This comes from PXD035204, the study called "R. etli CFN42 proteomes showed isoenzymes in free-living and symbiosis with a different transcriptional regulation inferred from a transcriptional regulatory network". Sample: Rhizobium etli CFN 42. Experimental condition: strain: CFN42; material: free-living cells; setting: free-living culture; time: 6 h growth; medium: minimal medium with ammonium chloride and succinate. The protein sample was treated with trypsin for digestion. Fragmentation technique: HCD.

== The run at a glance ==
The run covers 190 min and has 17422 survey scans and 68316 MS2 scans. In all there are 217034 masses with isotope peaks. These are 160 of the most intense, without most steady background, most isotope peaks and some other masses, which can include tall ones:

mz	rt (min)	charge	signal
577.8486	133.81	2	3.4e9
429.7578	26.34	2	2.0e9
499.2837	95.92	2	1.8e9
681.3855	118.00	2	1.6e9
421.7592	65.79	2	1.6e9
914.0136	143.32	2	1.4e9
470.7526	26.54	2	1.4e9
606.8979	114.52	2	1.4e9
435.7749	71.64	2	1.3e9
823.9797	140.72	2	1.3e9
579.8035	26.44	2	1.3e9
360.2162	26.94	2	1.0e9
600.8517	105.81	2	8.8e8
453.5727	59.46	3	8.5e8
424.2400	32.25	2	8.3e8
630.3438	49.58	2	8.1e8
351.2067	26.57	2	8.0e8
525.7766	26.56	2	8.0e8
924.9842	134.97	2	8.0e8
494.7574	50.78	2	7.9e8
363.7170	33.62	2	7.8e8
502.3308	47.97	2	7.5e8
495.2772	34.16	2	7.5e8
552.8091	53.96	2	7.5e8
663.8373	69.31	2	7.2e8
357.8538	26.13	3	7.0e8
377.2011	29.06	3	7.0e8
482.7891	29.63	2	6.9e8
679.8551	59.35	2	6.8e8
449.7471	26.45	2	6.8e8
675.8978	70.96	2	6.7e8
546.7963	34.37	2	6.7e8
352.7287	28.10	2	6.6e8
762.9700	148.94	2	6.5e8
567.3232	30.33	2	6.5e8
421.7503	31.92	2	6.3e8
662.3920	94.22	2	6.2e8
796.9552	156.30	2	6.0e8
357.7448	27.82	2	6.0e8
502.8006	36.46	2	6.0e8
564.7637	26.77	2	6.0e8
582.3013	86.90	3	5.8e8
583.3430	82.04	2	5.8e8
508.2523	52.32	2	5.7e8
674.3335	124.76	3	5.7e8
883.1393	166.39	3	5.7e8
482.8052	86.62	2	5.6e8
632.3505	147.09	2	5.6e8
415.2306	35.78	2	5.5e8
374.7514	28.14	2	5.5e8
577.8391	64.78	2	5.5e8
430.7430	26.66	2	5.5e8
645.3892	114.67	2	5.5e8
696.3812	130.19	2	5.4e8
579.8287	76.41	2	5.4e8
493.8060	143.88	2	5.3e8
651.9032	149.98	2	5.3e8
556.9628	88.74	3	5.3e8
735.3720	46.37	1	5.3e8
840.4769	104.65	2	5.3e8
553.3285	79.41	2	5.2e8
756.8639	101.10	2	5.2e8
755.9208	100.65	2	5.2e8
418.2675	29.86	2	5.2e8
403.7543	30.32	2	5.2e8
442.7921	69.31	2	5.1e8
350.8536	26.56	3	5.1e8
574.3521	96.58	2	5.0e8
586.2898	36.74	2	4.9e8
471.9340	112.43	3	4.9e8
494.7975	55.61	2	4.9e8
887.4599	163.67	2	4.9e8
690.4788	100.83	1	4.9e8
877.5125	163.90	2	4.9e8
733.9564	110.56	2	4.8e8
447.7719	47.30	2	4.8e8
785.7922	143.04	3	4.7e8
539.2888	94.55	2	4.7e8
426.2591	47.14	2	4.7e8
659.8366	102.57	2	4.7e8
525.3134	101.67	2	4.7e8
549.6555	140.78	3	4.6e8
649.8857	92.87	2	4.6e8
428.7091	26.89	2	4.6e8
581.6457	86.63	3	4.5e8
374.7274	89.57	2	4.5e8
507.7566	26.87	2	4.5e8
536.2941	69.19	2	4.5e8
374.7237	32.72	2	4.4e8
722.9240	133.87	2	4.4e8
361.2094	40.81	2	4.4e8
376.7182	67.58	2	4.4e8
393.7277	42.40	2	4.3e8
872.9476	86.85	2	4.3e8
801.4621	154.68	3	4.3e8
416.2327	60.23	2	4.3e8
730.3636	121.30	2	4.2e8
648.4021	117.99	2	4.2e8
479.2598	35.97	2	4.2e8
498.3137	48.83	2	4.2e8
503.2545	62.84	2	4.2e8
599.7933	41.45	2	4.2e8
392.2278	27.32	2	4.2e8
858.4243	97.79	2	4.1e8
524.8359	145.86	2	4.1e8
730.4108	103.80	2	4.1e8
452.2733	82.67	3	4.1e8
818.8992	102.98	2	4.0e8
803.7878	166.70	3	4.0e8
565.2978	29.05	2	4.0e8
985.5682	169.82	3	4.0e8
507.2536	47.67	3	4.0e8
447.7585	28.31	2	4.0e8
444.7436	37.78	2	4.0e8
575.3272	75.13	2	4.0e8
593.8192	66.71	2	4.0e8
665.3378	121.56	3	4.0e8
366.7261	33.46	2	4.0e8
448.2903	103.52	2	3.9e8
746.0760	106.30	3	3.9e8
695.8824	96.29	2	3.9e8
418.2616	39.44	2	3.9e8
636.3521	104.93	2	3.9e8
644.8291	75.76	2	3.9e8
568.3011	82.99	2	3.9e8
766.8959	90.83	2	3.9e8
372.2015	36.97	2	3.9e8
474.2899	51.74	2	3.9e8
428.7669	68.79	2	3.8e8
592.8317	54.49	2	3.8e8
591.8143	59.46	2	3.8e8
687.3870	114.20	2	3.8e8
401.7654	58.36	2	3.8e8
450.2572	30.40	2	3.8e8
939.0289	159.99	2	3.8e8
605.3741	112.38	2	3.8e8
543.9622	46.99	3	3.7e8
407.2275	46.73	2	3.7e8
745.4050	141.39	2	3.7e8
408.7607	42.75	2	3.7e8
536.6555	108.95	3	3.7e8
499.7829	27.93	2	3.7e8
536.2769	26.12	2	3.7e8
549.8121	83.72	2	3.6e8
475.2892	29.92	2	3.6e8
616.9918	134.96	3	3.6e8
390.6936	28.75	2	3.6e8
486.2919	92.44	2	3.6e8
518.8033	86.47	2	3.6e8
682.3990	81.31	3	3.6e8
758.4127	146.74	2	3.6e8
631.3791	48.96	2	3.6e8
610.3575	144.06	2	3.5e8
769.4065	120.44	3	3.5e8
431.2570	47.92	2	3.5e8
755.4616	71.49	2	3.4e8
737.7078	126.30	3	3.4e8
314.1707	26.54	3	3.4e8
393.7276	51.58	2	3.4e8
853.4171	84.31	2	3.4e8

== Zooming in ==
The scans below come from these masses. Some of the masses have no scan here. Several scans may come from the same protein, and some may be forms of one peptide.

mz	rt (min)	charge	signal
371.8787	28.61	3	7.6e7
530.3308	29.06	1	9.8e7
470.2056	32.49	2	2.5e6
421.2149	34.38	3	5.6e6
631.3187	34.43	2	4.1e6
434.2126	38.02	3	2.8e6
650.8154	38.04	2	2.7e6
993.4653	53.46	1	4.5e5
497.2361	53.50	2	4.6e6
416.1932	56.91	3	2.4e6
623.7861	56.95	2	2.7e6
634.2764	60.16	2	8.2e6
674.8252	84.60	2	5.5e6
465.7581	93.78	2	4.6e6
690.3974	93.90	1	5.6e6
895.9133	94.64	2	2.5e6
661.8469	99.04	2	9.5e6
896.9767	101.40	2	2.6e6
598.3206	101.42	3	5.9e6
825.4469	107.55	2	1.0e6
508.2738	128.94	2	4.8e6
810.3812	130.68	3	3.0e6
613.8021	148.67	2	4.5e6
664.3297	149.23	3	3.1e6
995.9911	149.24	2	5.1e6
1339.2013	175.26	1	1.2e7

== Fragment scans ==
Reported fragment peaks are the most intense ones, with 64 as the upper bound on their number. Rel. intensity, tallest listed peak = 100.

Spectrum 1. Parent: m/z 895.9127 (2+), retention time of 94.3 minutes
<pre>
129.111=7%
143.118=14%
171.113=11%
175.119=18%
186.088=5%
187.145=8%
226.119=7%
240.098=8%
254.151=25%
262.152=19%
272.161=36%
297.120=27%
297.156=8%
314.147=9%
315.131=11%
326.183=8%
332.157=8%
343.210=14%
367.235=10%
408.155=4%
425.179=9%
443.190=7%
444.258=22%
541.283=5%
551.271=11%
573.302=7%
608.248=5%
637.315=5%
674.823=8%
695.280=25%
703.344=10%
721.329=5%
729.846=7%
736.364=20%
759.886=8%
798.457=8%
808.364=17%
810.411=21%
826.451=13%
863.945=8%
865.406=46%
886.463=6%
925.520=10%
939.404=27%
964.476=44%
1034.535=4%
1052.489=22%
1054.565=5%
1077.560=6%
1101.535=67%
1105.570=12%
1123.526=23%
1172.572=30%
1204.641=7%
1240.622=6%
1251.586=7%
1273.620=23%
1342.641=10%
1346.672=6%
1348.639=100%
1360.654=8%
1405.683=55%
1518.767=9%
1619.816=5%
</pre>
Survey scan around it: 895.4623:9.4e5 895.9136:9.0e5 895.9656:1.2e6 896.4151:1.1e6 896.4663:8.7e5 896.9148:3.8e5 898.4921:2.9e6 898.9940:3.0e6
Sequences that fit:
1) EGQQPQALMISC(cam)ADSR, very strong
Matched peaks: 175.119 y1 | 262.152 y2 | 608.248 y5 | 695.280 y6 | 808.364 y7 | 939.404 y8 | 1052.489 y9 | 1123.526 y10 | 1251.586 y11 | 1348.639 y12 | 674.823 y12(2+) | 315.131 b3 | 443.190 b4 | 729.846 y13-H2O(2+) | 297.120 b3-H2O | 425.179 b4-H2O | 721.329 b7-H2O | 297.156 int PQA | 314.147 int GQQ | 541.283 int PQALM

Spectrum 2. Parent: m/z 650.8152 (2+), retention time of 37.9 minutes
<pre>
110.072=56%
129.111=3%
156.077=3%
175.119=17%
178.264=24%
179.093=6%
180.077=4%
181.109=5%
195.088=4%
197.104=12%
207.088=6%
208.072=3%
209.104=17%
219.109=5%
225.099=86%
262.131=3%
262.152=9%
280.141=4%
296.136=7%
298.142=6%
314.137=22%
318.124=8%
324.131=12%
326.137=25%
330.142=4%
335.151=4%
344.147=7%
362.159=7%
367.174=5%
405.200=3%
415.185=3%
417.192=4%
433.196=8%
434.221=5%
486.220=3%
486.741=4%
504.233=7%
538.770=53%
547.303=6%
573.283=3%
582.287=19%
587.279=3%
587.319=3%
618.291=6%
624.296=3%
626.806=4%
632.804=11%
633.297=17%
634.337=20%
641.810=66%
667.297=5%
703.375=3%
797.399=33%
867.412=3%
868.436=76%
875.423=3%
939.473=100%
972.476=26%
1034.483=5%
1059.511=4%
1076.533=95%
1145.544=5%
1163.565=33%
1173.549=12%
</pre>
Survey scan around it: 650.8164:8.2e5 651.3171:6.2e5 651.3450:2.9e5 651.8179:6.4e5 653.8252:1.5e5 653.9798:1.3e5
Sequences that fit:
1) HSHAAYSIVC(cam)R, very strong
Matched peaks: 175.119 y1 | 335.151 y2 | 434.221 y3 | 547.303 y4 | 634.337 y5 | 797.399 y6 | 868.436 y7 | 939.473 y8 | 1076.533 y9 | 538.770 y9(2+) | 1163.565 y10 | 582.287 y10(2+) | 225.099 b2 | 362.159 b3 | 433.196 b4 | 504.233 b5 | 667.297 b6 | 867.412 b8 | 318.124 y2-NH3 | 417.192 y3-NH3 | 1059.511 y9-NH3 | 1145.544 y10-H2O | 573.283 y10-H2O(2+) | 207.088 b2-H2O | 344.147 b3-H2O | 415.185 b4-H2O | 486.220 b5-H2O | 197.104 a2 | 405.200 a4 | 641.810 precursor-H2O(2+) | 181.109 int HA-CO | 209.104 int HA | 280.141 int HAA | 296.136 int SHA | 367.174 int SHAA | 110.072 immonium H

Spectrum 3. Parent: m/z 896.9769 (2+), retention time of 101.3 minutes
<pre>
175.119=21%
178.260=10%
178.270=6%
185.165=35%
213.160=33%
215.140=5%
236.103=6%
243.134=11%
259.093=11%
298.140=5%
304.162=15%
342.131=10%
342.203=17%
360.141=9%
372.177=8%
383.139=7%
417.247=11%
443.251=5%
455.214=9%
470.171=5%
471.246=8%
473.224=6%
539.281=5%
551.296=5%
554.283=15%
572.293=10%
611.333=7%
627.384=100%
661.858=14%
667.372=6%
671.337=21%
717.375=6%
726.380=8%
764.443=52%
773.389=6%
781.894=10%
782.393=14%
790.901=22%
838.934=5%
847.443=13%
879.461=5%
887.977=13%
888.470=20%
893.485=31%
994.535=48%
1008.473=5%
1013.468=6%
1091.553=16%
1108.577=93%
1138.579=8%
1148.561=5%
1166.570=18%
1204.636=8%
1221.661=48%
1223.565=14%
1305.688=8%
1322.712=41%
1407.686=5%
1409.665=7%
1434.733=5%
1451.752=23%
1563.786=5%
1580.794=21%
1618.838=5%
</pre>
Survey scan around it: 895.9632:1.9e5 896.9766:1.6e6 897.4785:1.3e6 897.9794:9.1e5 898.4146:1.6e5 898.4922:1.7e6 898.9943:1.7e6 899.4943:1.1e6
Sequences that fit:
1) VLEETLNTEHPLLER, very strong
Matched peaks: 175.119 y1 | 304.162 y2 | 417.247 y3 | 627.384 y5 | 764.443 y6 | 893.485 y7 | 994.535 y8 | 1108.577 y9 | 1221.661 y10 | 611.333 y10(2+) | 1322.712 y11 | 661.858 y11(2+) | 1451.752 y12 | 726.380 y12(2+) | 1580.794 y13 | 790.901 y13(2+) | 847.443 y14(2+) | 213.160 b2 | 342.203 b3 | 471.246 b4 | 572.293 b5 | 1166.570 b10 | 1618.838 b14 | 1091.553 y9-NH3 | 1204.636 y10-NH3 | 1305.688 y11-NH3 | 1434.733 y12-NH3 | 717.375 y12-H2O(2+) | 781.894 y13-H2O(2+) | 838.934 y14-NH3(2+) | 554.283 b5-H2O | 667.372 b6-H2O | 782.393 b7-NH3 | 1148.561 b10-H2O | 185.165 a2 | 443.251 a4 | 1138.579 a10 | 887.977 precursor-H2O(2+) | 888.470 precursor-NH3(2+) | 215.140 int TL | 243.134 int LE | 259.093 int EE | 342.131 int EET-H2O | 360.141 int EET | 372.177 int LEE | 473.224 int LEET

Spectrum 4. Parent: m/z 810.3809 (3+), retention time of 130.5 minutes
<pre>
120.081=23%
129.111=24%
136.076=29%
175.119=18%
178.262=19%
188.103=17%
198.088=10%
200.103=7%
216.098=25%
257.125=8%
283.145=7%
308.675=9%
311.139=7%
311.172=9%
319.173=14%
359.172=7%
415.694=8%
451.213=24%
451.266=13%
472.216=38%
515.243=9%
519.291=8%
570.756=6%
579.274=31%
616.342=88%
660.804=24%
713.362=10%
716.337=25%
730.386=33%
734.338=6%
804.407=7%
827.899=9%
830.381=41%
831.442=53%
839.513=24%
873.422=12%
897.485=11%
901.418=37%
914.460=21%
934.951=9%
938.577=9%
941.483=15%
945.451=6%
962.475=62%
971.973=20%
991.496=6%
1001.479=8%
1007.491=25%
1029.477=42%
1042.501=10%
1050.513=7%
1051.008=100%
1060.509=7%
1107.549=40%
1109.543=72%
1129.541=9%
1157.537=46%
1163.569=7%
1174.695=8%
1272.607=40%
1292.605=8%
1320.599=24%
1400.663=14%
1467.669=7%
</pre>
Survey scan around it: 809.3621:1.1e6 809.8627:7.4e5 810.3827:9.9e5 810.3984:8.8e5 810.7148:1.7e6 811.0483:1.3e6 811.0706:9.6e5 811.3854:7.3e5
Sequences that fit:
1) RGEEPFNAQQYFMTNPSLSGR, very strong
Matched peaks: 175.119 y1 | 319.173 y3 | 519.291 y5 | 616.342 y6 | 308.675 y6(2+) | 730.386 y7 | 962.475 y9 | 1109.543 y10 | 1272.607 y11 | 1400.663 y12 | 472.216 b4 | 716.337 b6 | 830.381 b7 | 415.694 b7(2+) | 901.418 b8 | 451.213 b8(2+) | 1029.477 b9 | 515.243 b9(2+) | 1157.537 b10 | 579.274 b10(2+) | 1320.599 b11 | 660.804 b11(2+) | 1467.669 b12 | 734.338 b12(2+) | 713.362 y7-NH3 | 945.451 y9-NH3 | 570.756 b10-NH3(2+) | 873.422 a8 | 1001.479 a9 | 1129.541 a10 | 1292.605 a11 | 188.103 int TN-CO | 198.088 int TN-H2O | 200.103 int AQ | 216.098 int TN | 257.125 int QQ | 283.145 int YF-CO | 311.139 int YF | 359.172 int PFN | 120.081 immonium F | 136.076 immonium Y

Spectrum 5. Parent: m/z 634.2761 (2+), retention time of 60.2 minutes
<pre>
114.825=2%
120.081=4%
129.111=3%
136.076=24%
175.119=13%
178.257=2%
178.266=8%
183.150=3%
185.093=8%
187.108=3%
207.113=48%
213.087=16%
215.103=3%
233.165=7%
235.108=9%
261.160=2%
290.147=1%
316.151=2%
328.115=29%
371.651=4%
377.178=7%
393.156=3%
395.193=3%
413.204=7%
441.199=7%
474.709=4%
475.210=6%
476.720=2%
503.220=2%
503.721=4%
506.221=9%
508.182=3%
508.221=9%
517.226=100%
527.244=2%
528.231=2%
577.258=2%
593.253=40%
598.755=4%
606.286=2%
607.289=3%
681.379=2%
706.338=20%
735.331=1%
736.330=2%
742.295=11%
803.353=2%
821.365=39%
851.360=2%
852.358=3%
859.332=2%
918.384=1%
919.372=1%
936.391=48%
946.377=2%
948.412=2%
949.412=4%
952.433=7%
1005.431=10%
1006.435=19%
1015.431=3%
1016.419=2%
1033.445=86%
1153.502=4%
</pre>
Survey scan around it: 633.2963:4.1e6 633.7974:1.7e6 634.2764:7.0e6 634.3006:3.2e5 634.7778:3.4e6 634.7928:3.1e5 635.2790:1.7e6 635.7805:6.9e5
Sequences that fit:
1) AYPDDLSESDR, very strong
Matched peaks: 175.119 y1 | 290.147 y2 | 377.178 y3 | 506.221 y4 | 593.253 y5 | 706.338 y6 | 821.365 y7 | 936.391 y8 | 1033.445 y9 | 517.226 y9(2+) | 598.755 y10(2+) | 235.108 b2 | 803.353 y7-H2O | 918.384 y8-H2O | 919.372 y8-NH3 | 1015.431 y9-H2O | 1016.419 y9-NH3 | 508.221 y9-H2O(2+) | 207.113 a2 | 185.093 int PD-CO | 213.087 int PD | 316.151 int DLS | 328.115 int PDD | 441.199 int PDDL | 528.231 int PDDLS | 136.076 immonium Y

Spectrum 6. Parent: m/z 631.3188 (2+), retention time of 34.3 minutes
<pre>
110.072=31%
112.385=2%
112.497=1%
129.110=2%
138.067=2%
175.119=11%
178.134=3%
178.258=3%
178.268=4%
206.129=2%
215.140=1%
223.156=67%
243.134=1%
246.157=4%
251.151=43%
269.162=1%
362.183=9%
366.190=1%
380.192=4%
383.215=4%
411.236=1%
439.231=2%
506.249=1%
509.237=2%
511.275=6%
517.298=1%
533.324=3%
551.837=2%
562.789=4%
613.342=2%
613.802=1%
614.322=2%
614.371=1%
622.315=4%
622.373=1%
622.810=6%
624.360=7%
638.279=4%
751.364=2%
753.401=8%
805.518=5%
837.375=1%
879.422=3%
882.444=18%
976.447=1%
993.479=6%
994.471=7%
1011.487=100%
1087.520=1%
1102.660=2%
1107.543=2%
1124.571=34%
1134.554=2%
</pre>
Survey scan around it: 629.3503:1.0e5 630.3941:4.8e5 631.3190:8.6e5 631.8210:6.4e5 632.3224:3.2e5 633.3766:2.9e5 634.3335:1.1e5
Sequences that fit:
1) HIEEEIQHAR, very strong
Matched peaks: 175.119 y1 | 246.157 y2 | 383.215 y3 | 511.275 y4 | 624.360 y5 | 753.401 y6 | 882.444 y7 | 1011.487 y8 | 506.249 y8(2+) | 1124.571 y9 | 562.789 y9(2+) | 251.151 b2 | 380.192 b3 | 509.237 b4 | 638.279 b5 | 751.364 b6 | 879.422 b7 | 1087.520 b9 | 366.190 y3-NH3 | 993.479 y8-H2O | 1107.543 y9-NH3 | 362.183 b3-H2O | 223.156 a2 | 622.315 precursor-H2O(2+) | 622.810 precursor-NH3(2+) | 215.140 int IE-CO | 243.134 int IE | 110.072 immonium H

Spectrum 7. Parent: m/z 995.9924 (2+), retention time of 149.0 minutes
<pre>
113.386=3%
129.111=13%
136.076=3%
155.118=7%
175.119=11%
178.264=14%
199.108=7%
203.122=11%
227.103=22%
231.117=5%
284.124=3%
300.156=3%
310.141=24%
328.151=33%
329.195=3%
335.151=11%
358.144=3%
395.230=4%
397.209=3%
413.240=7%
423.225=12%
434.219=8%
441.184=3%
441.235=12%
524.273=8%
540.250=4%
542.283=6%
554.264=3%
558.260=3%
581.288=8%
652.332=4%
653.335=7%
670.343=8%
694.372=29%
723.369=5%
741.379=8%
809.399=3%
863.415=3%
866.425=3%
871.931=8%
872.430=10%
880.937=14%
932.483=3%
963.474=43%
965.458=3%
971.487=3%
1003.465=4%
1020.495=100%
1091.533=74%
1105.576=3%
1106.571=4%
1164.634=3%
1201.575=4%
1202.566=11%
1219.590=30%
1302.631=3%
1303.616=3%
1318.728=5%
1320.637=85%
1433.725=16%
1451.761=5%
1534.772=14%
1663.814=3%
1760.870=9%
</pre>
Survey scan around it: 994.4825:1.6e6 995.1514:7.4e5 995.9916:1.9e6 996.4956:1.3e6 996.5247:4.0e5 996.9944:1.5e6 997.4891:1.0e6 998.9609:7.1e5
Sequences that fit:
1) VMPETITQAGPGDLFVC(cam)R, very strong
Matched peaks: 175.119 y1 | 335.151 y2 | 434.219 y3 | 581.288 y4 | 694.372 y5 | 809.399 y6 | 866.425 y7 | 963.474 y8 | 1020.495 y9 | 1091.533 y10 | 1219.590 y11 | 1320.637 y12 | 1433.725 y13 | 1534.772 y14 | 1663.814 y15 | 1760.870 y16 | 880.937 y16(2+) | 231.117 b2 | 558.260 b5 | 971.487 b9 | 1003.465 y9-NH3 | 1201.575 y11-H2O | 1202.566 y11-NH3 | 1302.631 y12-H2O | 1303.616 y12-NH3 | 871.931 y16-H2O(2+) | 872.430 y16-NH3(2+) | 540.250 b5-H2O | 653.335 b6-H2O | 203.122 a2 | 199.108 int PE-CO | 227.103 int PE | 310.141 int PET-H2O | 328.151 int PET | 358.144 int MPE | 441.235 int PETI | 542.283 int PETIT | 670.343 int PETITQ

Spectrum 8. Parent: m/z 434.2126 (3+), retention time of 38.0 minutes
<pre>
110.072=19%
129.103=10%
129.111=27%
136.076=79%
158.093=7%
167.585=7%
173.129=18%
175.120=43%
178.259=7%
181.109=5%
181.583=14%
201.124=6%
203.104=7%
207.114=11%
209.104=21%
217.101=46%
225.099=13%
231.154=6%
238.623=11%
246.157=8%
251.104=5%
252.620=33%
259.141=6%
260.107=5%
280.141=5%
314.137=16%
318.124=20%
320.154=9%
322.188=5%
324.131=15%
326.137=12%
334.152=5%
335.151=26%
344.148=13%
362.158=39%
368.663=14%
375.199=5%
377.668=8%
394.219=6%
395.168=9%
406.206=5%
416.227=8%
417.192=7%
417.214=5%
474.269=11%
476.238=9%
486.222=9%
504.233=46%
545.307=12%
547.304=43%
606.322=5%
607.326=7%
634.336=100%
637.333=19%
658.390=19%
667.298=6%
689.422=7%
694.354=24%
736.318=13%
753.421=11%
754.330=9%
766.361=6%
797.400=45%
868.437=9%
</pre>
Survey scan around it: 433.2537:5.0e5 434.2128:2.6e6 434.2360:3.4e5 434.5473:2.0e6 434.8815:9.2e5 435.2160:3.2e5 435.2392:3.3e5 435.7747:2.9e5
Same neutral mass as scan 2, in a different charge state and at about the same time. Recurring here: scan 2's b5, b6, y1, y2, y4, y5, y6 and y7.
Sequences that fit:
1) HSHAAYSIVC(cam)R, very strong
Matched peaks: 175.120 y1 | 335.151 y2 | 547.304 y4 | 634.336 y5 | 797.400 y6 | 868.437 y7 | 225.099 b2 | 362.158 b3 | 181.583 b3(2+) | 217.101 b4(2+) | 504.233 b5 | 252.620 b5(2+) | 667.298 b6 | 334.152 b6(2+) | 754.330 b7 | 377.668 b7(2+) | 158.093 y1-NH3 | 318.124 y2-NH3 | 417.192 y3-NH3 | 344.148 b3-H2O | 486.222 b5-H2O | 736.318 b7-H2O | 368.663 b7-H2O(2+) | 476.238 a5 | 173.129 int SI-CO | 181.109 int HA-CO | 201.124 int SI | 209.104 int HA | 251.104 int YS | 260.107 int VC(cam) | 280.141 int HAA | 110.072 immonium H | 136.076 immonium Y

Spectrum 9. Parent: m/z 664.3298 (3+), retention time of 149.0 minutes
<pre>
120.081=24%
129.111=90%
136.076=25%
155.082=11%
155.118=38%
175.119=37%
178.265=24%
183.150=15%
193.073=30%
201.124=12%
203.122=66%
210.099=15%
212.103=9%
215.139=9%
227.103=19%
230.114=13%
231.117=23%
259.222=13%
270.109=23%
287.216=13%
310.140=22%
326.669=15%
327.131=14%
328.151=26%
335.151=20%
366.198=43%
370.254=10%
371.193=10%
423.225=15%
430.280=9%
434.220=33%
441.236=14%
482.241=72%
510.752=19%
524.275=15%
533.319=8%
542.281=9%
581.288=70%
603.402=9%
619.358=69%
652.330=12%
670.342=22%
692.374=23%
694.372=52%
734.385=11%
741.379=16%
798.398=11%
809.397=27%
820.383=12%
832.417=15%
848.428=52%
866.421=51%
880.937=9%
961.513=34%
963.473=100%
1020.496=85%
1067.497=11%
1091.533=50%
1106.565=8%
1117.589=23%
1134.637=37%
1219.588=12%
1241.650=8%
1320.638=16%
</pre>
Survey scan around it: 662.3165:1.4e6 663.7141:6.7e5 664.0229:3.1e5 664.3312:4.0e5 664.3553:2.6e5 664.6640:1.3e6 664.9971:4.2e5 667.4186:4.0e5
Same neutral mass as scan 7, at another charge and at about the same time. Shared peaks include scan 7's y6, y7, y8, y9, y10, y11, y12 and y16(2+).
Sequences that fit:
1) VMPETITQAGPGDLFVC(cam)R, very strong
Matched peaks: 175.119 y1 | 335.151 y2 | 434.220 y3 | 581.288 y4 | 694.372 y5 | 809.397 y6 | 866.421 y7 | 963.473 y8 | 482.241 y8(2+) | 1020.496 y9 | 510.752 y9(2+) | 1091.533 y10 | 1219.588 y11 | 1320.638 y12 | 832.417 y15(2+) | 880.937 y16(2+) | 231.117 b2 | 203.122 a2 | 155.082 int GP | 212.103 int GPG | 215.139 int TI | 227.103 int PE | 230.114 int TQ | 270.109 int PGD | 310.140 int PET-H2O | 327.131 int GPGD | 328.151 int PET | 441.236 int PETI | 542.281 int PETIT | 670.342 int PETITQ | 120.081 immonium F

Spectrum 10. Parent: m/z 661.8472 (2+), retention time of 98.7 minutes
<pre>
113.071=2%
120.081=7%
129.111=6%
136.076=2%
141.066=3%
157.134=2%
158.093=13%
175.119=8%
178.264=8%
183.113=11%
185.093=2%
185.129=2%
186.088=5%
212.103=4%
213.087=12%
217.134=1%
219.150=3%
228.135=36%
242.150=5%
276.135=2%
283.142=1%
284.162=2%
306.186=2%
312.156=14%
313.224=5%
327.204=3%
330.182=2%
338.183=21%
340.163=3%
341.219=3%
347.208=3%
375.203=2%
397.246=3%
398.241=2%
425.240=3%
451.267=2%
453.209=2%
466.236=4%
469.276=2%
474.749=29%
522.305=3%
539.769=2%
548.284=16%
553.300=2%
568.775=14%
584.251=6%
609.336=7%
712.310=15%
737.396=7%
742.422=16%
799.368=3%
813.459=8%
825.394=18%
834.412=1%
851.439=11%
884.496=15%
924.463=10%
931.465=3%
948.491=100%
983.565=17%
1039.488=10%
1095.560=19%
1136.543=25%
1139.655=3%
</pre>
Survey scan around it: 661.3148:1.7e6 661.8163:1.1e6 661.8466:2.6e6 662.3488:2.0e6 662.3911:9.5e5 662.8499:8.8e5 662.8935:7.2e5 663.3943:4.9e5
Sequences that fit:
1) GAVFPNQSALYR, very strong
Matched peaks: 175.119 y1 | 338.183 y2 | 451.267 y3 | 522.305 y4 | 609.336 y5 | 737.396 y6 | 851.439 y7 | 948.491 y8 | 474.749 y8(2+) | 1095.560 y9 | 548.284 y9(2+) | 228.135 b3 | 375.203 b4 | 158.093 y1-NH3 | 834.412 y7-NH3 | 931.465 y8-NH3 | 466.236 y8-NH3(2+) | 539.769 y9-NH3(2+) | 347.208 a4 | 157.134 int AL-CO | 185.129 int AL | 212.103 int PN | 340.163 int PNQ | 120.081 immonium F | 136.076 immonium Y
Probable second peptide in the scan: NAPDVIQMDYR, charge 2, m/z 661.31; its peaks: 186.088 b2 | 283.142 b3 | 453.209 y3 | 584.251 y4 | 712.310 y5 | 825.394 y6 | 924.463 y7 | 1039.488 y8 | 1136.543 y9

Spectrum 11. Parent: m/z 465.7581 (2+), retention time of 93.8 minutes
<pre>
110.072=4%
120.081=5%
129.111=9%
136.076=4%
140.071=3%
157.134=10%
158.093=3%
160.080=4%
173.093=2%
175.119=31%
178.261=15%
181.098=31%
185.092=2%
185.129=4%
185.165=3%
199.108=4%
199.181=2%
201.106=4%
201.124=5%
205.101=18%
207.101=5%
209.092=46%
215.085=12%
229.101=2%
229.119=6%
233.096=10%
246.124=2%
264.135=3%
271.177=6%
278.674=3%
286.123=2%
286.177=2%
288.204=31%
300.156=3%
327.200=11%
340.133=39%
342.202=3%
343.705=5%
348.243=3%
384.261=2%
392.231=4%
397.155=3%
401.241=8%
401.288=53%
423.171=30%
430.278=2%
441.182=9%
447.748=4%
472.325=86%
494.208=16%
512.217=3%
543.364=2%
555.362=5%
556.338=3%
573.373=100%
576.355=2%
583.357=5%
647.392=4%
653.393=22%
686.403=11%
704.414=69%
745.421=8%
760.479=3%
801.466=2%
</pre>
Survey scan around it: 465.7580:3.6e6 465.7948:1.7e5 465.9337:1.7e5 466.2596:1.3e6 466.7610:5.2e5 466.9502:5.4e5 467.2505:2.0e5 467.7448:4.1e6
Sequences that fit:
1) EPMTALLR, very strong
Matched peaks: 175.119 y1 | 288.204 y2 | 401.288 y3 | 472.325 y4 | 573.373 y5 | 704.414 y6 | 801.466 y7 | 401.241 y7(2+) | 158.093 y1-NH3 | 271.177 y2-NH3 | 384.261 y3-NH3 | 555.362 y5-H2O | 278.674 y5-NH3(2+) | 686.403 y6-H2O | 343.705 y6-H2O(2+) | 392.231 y7-H2O(2+) | 209.092 b2-H2O | 340.133 b3-H2O | 441.182 b4-H2O | 512.217 b5-H2O | 199.108 a2 | 157.134 int AL-CO | 173.093 int TA | 185.129 int AL | 201.106 int PM-CO | 205.101 int MT-CO | 215.085 int MT-H2O | 229.101 int PM | 233.096 int MT | 286.177 int TAL

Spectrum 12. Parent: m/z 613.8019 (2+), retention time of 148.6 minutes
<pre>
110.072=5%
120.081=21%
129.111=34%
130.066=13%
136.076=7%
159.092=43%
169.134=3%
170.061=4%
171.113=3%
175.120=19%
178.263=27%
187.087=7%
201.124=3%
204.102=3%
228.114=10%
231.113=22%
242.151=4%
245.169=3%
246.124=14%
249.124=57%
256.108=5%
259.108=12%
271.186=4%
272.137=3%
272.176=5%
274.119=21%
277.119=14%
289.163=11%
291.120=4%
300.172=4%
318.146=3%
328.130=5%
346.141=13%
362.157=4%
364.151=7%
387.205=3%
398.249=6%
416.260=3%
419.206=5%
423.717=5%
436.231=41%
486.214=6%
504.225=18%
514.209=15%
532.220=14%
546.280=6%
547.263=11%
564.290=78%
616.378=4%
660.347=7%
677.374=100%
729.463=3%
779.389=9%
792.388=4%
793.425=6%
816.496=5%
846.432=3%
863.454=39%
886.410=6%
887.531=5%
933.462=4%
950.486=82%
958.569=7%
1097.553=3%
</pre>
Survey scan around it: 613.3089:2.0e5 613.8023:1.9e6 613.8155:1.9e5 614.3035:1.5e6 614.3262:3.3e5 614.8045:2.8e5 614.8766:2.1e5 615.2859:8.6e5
Sequences that fit:
1) EFSWLQFNR, very strong
Matched peaks: 175.120 y1 | 289.163 y2 | 436.231 y3 | 564.290 y4 | 677.374 y5 | 863.454 y6 | 950.486 y7 | 1097.553 y8 | 277.119 b2 | 364.151 b3 | 272.137 y2-NH3 | 419.206 y3-NH3 | 546.280 y4-H2O | 547.263 y4-NH3 | 660.347 y5-NH3 | 846.432 y6-NH3 | 423.717 y6-NH3(2+) | 933.462 y7-NH3 | 259.108 b2-H2O | 346.141 b3-H2O | 532.220 b4-H2O | 249.124 a2 | 242.151 int LQ | 246.124 int SW-CO | 256.108 int SW-H2O | 272.176 int WL-CO | 274.119 int SW | 300.172 int WL | 387.205 int SWL | 120.081 immonium F | 159.092 immonium W

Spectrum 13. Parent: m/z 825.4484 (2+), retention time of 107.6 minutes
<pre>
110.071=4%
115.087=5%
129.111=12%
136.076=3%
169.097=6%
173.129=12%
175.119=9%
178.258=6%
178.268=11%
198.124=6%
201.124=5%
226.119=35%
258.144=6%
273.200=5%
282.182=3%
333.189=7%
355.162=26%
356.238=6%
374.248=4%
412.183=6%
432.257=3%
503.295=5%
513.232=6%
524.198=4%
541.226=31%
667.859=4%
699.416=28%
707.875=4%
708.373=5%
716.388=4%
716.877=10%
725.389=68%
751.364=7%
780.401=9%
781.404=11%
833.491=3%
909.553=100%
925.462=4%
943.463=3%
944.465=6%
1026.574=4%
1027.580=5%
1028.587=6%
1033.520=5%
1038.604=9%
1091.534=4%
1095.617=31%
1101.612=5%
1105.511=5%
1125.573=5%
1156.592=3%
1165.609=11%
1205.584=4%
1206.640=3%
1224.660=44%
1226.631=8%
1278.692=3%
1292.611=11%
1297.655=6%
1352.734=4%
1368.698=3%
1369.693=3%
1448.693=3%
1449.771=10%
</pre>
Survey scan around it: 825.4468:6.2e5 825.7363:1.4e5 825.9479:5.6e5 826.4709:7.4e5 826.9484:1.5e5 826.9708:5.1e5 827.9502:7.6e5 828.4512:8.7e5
Sequences that fit:
1) TVPQEGEPLPVAVTGR, very strong
Matched peaks: 175.119 y1 | 333.189 y3 | 432.257 y4 | 503.295 y5 | 699.416 y7 | 909.553 y9 | 1038.604 y10 | 1095.617 y11 | 1224.660 y12 | 1449.771 y14 | 725.389 y14(2+) | 201.124 b2 | 1206.640 y12-H2O | 667.859 y13-H2O(2+) | 716.388 y14-H2O(2+) | 716.877 y14-NH3(2+) | 173.129 a2 | 198.124 int PQ-CO | 226.119 int PQ | 258.144 int VTG | 355.162 int PQE | 412.183 int PQEG | 541.226 int PQEGE

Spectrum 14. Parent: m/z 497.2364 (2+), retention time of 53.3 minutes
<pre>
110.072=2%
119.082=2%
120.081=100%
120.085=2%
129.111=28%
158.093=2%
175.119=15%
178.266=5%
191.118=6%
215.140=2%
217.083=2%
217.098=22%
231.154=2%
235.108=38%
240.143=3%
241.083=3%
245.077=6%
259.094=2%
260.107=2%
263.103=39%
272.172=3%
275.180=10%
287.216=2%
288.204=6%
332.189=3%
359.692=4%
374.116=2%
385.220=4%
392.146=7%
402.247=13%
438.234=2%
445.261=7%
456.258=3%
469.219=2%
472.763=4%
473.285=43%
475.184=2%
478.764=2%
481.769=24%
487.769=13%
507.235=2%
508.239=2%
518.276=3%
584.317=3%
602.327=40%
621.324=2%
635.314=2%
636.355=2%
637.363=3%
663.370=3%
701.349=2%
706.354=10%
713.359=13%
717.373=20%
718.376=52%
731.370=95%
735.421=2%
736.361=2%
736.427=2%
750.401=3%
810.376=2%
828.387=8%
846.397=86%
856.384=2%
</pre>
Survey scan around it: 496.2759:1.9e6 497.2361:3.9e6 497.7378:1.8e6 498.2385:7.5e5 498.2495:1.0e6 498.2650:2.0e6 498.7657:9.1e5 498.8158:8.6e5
Sequences that fit:
1) FDEEANIR, very strong
Matched peaks: 175.119 y1 | 288.204 y2 | 402.247 y3 | 473.285 y4 | 602.327 y5 | 731.370 y6 | 846.397 y7 | 263.103 b2 | 392.146 b3 | 158.093 y1-NH3 | 385.220 y3-NH3 | 456.258 y4-NH3 | 584.317 y5-H2O | 713.359 y6-H2O | 828.387 y7-H2O | 235.108 a2 | 217.083 int DE-CO | 241.083 int EE-H2O | 245.077 int DE | 259.094 int EE | 120.081 immonium F

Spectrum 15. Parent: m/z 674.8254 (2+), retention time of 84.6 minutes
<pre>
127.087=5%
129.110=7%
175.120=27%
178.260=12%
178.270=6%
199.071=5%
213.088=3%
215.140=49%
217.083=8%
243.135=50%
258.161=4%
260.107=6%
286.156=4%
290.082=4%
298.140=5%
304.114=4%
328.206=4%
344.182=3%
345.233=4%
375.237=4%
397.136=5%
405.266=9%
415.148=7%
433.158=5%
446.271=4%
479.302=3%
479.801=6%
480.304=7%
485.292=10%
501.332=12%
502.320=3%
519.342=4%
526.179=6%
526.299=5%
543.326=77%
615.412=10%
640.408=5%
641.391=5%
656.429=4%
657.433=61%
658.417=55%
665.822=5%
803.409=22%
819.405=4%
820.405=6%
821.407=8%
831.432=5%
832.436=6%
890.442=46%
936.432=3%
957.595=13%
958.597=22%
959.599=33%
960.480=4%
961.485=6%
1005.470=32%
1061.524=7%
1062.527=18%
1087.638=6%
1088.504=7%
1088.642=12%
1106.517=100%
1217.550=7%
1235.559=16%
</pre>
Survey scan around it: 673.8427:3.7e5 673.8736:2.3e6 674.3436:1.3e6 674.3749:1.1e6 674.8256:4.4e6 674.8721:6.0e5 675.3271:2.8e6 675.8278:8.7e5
Sequences that fit:
1) IETDSEMPASLR, very strong
Matched peaks: 175.120 y1 | 375.237 y3 | 446.271 y4 | 543.326 y5 | 803.409 y7 | 890.442 y8 | 1005.470 y9 | 1106.517 y10 | 1235.559 y11 | 243.135 b2 | 344.182 b3 | 526.299 y5-NH3 | 1088.504 y10-H2O | 1217.550 y11-H2O | 215.140 a2 | 665.822 precursor-H2O(2+) | 199.071 int TD-H2O | 217.083 int TD | 304.114 int TDS | 433.158 int ETDS

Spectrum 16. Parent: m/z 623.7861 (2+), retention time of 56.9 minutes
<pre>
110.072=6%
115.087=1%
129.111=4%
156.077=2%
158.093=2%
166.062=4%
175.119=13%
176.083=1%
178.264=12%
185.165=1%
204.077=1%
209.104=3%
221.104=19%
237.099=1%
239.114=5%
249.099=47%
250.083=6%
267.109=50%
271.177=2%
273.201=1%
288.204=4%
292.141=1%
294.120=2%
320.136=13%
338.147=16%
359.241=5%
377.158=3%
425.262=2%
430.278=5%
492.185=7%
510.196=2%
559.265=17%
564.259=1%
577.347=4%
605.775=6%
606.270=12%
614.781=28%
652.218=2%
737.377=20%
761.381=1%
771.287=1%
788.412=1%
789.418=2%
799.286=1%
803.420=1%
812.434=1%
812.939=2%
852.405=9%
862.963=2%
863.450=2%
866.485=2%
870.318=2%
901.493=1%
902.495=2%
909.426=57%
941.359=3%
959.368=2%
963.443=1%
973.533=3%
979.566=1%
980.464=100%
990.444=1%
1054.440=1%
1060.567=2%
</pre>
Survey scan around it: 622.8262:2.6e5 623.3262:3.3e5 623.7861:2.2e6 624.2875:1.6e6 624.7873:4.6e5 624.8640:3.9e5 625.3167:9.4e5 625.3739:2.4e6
Sequences that fit:
1) EHAGDC(cam)FAAIR, very strong
Matched peaks: 175.119 y1 | 288.204 y2 | 359.241 y3 | 430.278 y4 | 577.347 y5 | 737.377 y6 | 852.405 y7 | 909.426 y8 | 980.464 y9 | 559.265 y10(2+) | 267.109 b2 | 338.147 b3 | 510.196 b5 | 959.368 b9 | 158.093 y1-NH3 | 271.177 y2-NH3 | 963.443 y9-NH3 | 249.099 b2-H2O | 320.136 b3-H2O | 377.158 b4-H2O | 492.185 b5-H2O | 652.218 b6-H2O | 799.286 b7-H2O | 870.318 b8-H2O | 941.359 b9-H2O | 1054.440 b10-H2O | 239.114 a2 | 614.781 precursor-H2O(2+) | 209.104 int HA | 110.072 immonium H

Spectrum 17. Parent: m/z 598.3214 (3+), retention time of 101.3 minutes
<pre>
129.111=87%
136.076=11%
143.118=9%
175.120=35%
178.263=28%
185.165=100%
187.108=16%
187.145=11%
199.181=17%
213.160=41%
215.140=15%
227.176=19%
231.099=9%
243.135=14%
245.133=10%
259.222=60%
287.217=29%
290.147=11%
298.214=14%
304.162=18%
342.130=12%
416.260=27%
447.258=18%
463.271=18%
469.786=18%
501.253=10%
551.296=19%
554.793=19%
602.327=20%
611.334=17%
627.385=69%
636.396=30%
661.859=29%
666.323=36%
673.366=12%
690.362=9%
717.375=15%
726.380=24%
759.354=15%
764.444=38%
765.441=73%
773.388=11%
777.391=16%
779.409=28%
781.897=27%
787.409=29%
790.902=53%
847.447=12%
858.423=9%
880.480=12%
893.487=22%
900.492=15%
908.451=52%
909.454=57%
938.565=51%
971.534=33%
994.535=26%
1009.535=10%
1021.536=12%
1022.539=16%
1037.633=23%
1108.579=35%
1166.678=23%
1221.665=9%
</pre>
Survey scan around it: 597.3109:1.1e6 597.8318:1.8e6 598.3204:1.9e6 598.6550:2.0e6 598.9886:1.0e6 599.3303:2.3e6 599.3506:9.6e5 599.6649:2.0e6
Same neutral mass as scan 3, in a different charge state and at about the same time. Recurring here: that scan's y8, y9, y10, y10(2+), y11(2+), y12(2+), y13(2+) and y14(2+).
Sequences that fit:
1) VLEETLNTEHPLLER, very strong
Matched peaks: 175.120 y1 | 304.162 y2 | 627.385 y5 | 764.444 y6 | 893.487 y7 | 994.535 y8 | 1108.579 y9 | 554.793 y9(2+) | 1221.665 y10 | 611.334 y10(2+) | 661.859 y11(2+) | 726.380 y12(2+) | 790.902 y13(2+) | 847.447 y14(2+) | 213.160 b2 | 602.327 y10-H2O(2+) | 717.375 y12-H2O(2+) | 781.897 y13-H2O(2+) | 185.165 a2

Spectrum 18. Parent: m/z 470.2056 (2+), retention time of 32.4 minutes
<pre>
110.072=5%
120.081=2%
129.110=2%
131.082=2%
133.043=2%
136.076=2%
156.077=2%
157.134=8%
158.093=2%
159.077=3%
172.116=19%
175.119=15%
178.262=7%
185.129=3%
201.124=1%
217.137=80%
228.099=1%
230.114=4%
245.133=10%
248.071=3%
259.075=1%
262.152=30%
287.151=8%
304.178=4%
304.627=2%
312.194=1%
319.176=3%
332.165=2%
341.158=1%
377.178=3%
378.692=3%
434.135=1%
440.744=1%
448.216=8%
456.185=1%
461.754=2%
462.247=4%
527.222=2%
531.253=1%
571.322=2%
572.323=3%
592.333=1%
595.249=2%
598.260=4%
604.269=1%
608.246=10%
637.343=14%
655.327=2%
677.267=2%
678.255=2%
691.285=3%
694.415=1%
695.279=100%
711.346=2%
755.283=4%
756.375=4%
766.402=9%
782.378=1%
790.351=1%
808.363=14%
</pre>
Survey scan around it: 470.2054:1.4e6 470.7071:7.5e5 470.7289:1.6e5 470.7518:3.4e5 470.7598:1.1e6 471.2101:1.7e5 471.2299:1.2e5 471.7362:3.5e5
Against scan 1, this peptide measures about 851.41 Da lighter. Recurring here: scan 1's y1, y2, y5, y6 and y7.
Sequences that fit:
1) MISC(cam)ADSR, very strong
Matched peaks: 175.119 y1 | 262.152 y2 | 377.178 y3 | 448.216 y4 | 608.246 y5 | 304.627 y5(2+) | 695.279 y6 | 808.363 y7 | 245.133 b2 | 332.165 b3 | 678.255 b6 | 158.093 y1-NH3 | 677.267 y6-H2O | 790.351 y7-H2O | 217.137 a2 | 201.124 int IS | 248.071 int SC(cam) | 434.135 int SC(cam)AD | 133.043 immonium C(cam)

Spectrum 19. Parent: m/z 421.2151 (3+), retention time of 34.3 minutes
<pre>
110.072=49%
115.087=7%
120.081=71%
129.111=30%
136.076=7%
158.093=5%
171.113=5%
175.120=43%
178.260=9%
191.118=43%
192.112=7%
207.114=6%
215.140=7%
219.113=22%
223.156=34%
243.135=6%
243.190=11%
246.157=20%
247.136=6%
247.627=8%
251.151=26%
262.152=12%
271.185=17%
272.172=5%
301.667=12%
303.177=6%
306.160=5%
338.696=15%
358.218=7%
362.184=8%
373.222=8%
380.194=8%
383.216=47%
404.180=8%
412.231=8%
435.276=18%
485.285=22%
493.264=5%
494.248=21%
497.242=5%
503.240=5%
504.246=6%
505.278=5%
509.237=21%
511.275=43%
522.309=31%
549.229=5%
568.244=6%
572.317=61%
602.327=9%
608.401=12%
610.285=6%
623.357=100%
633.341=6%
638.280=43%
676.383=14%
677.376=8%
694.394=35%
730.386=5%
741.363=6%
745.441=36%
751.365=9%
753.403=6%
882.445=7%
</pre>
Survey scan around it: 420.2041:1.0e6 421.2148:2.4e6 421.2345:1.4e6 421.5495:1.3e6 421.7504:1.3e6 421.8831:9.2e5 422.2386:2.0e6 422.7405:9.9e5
The same neutral mass as scan 6, in a different charge state and at about the same time. The peaks in common include scan 6's b5, b6, y1, y2, y3, y4, y6 and y7.
Sequences that fit:
1) HIEEEIQHAR, very strong
Matched peaks: 175.120 y1 | 246.157 y2 | 383.216 y3 | 192.112 y3(2+) | 511.275 y4 | 753.403 y6 | 882.445 y7 | 251.151 b2 | 380.194 b3 | 509.237 b4 | 638.280 b5 | 751.365 b6 | 158.093 y1-NH3 | 493.264 y4-H2O | 494.248 y4-NH3 | 247.627 y4-NH3(2+) | 497.242 y8-H2O(2+) | 362.184 b3-H2O | 223.156 a2 | 610.285 a5 | 110.072 immonium H

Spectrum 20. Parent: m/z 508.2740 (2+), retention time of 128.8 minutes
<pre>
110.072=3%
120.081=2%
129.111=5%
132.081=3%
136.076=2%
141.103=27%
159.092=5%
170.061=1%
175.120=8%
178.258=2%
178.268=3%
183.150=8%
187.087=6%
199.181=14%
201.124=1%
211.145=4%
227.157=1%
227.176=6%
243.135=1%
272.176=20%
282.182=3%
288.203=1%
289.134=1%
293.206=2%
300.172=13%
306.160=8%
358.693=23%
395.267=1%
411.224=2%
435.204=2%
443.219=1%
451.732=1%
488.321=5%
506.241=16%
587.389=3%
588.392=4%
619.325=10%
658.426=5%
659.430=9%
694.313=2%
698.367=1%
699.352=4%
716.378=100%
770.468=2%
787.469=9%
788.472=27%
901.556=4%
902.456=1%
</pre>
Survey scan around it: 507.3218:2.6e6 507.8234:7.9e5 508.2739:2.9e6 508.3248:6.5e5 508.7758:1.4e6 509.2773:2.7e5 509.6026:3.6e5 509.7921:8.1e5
Sequences that fit:
1) IWPLAEMR, very strong
Matched peaks: 175.120 y1 | 306.160 y2 | 435.204 y3 | 506.241 y4 | 619.325 y5 | 716.378 y6 | 358.693 y6(2+) | 902.456 y7 | 451.732 y7(2+) | 300.172 b2 | 289.134 y2-NH3 | 698.367 y6-H2O | 699.352 y6-NH3 | 443.219 y7-NH3(2+) | 272.176 a2 | 183.150 int PL-CO | 211.145 int PL | 282.182 int PLA | 411.224 int PLAE | 159.092 immonium W
Probable second peptide in the scan: LLEAVSLIR, charge 2, m/z 507.32; its peaks: 227.176 b2 | 288.203 y2 | 488.321 y4 | 587.389 y5 | 658.426 y6 | 787.469 y7

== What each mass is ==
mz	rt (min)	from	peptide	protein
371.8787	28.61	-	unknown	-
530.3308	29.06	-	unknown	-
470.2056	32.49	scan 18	MISC(cam)ADSR	Carbonic anhydrase (Q2KBB4)
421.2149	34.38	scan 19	HIEEEIQHAR	ppk
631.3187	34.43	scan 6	HIEEEIQHAR	ppk
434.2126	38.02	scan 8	HSHAAYSIVC(cam)R	Carbonic anhydrase (Q2KBB4)
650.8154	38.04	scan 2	HSHAAYSIVC(cam)R	Carbonic anhydrase (Q2KBB4)
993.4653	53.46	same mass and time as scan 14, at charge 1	FDEEANIR	ppk
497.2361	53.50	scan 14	FDEEANIR	ppk
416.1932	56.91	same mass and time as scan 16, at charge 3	EHAGDC(cam)FAAIR	ppk
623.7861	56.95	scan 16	EHAGDC(cam)FAAIR	ppk
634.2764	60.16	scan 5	AYPDDLSESDR	Carbonic anhydrase (Q2KBB4)
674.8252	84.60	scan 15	IETDSEMPASLR	ppk
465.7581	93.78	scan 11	EPMTALLR	ppk
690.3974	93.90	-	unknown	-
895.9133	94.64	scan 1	EGQQPQALMISC(cam)ADSR	Carbonic anhydrase (Q2KBB4)
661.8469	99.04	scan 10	GAVFPNQSALYR	Carbonic anhydrase (Q2KBB4)
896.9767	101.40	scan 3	VLEETLNTEHPLLER	ppk
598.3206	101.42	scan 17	VLEETLNTEHPLLER	ppk
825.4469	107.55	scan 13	TVPQEGEPLPVAVTGR	Carbonic anhydrase (Q2KBB4)
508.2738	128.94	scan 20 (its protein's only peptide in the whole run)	IWPLAEMR	Hypothetical conserved protein (Q2K9T8) (rests on one peptide)
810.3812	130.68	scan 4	RGEEPFNAQQYFMTNPSLSGR	ppk
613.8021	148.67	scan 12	EFSWLQFNR	ppk
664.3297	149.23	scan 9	VMPETITQAGPGDLFVC(cam)R	Carbonic anhydrase (Q2KBB4)
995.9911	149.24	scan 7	VMPETITQAGPGDLFVC(cam)R	Carbonic anhydrase (Q2KBB4)
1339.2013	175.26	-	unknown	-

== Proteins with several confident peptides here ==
- Scans 1, 2, 5, 7, 8, 9, 10, 13 and 18: 7 peptides of Carbonic anhydrase (RHE_CH01064, Q2KBB4). These scans cover residues 13-24, 29-62, 126-147 and 203-218 of its 234 residues.
- Scans 3, 4, 6, 11, 12, 14, 15, 16, 17 and 19: 8 peptides of Polyphosphate kinase (ppk, Q2KA42). These scans cover residues 36-44, 46-60, 194-201, 283-294, 346-356, 425-432, 536-545 and 692-712 of its 734 residues.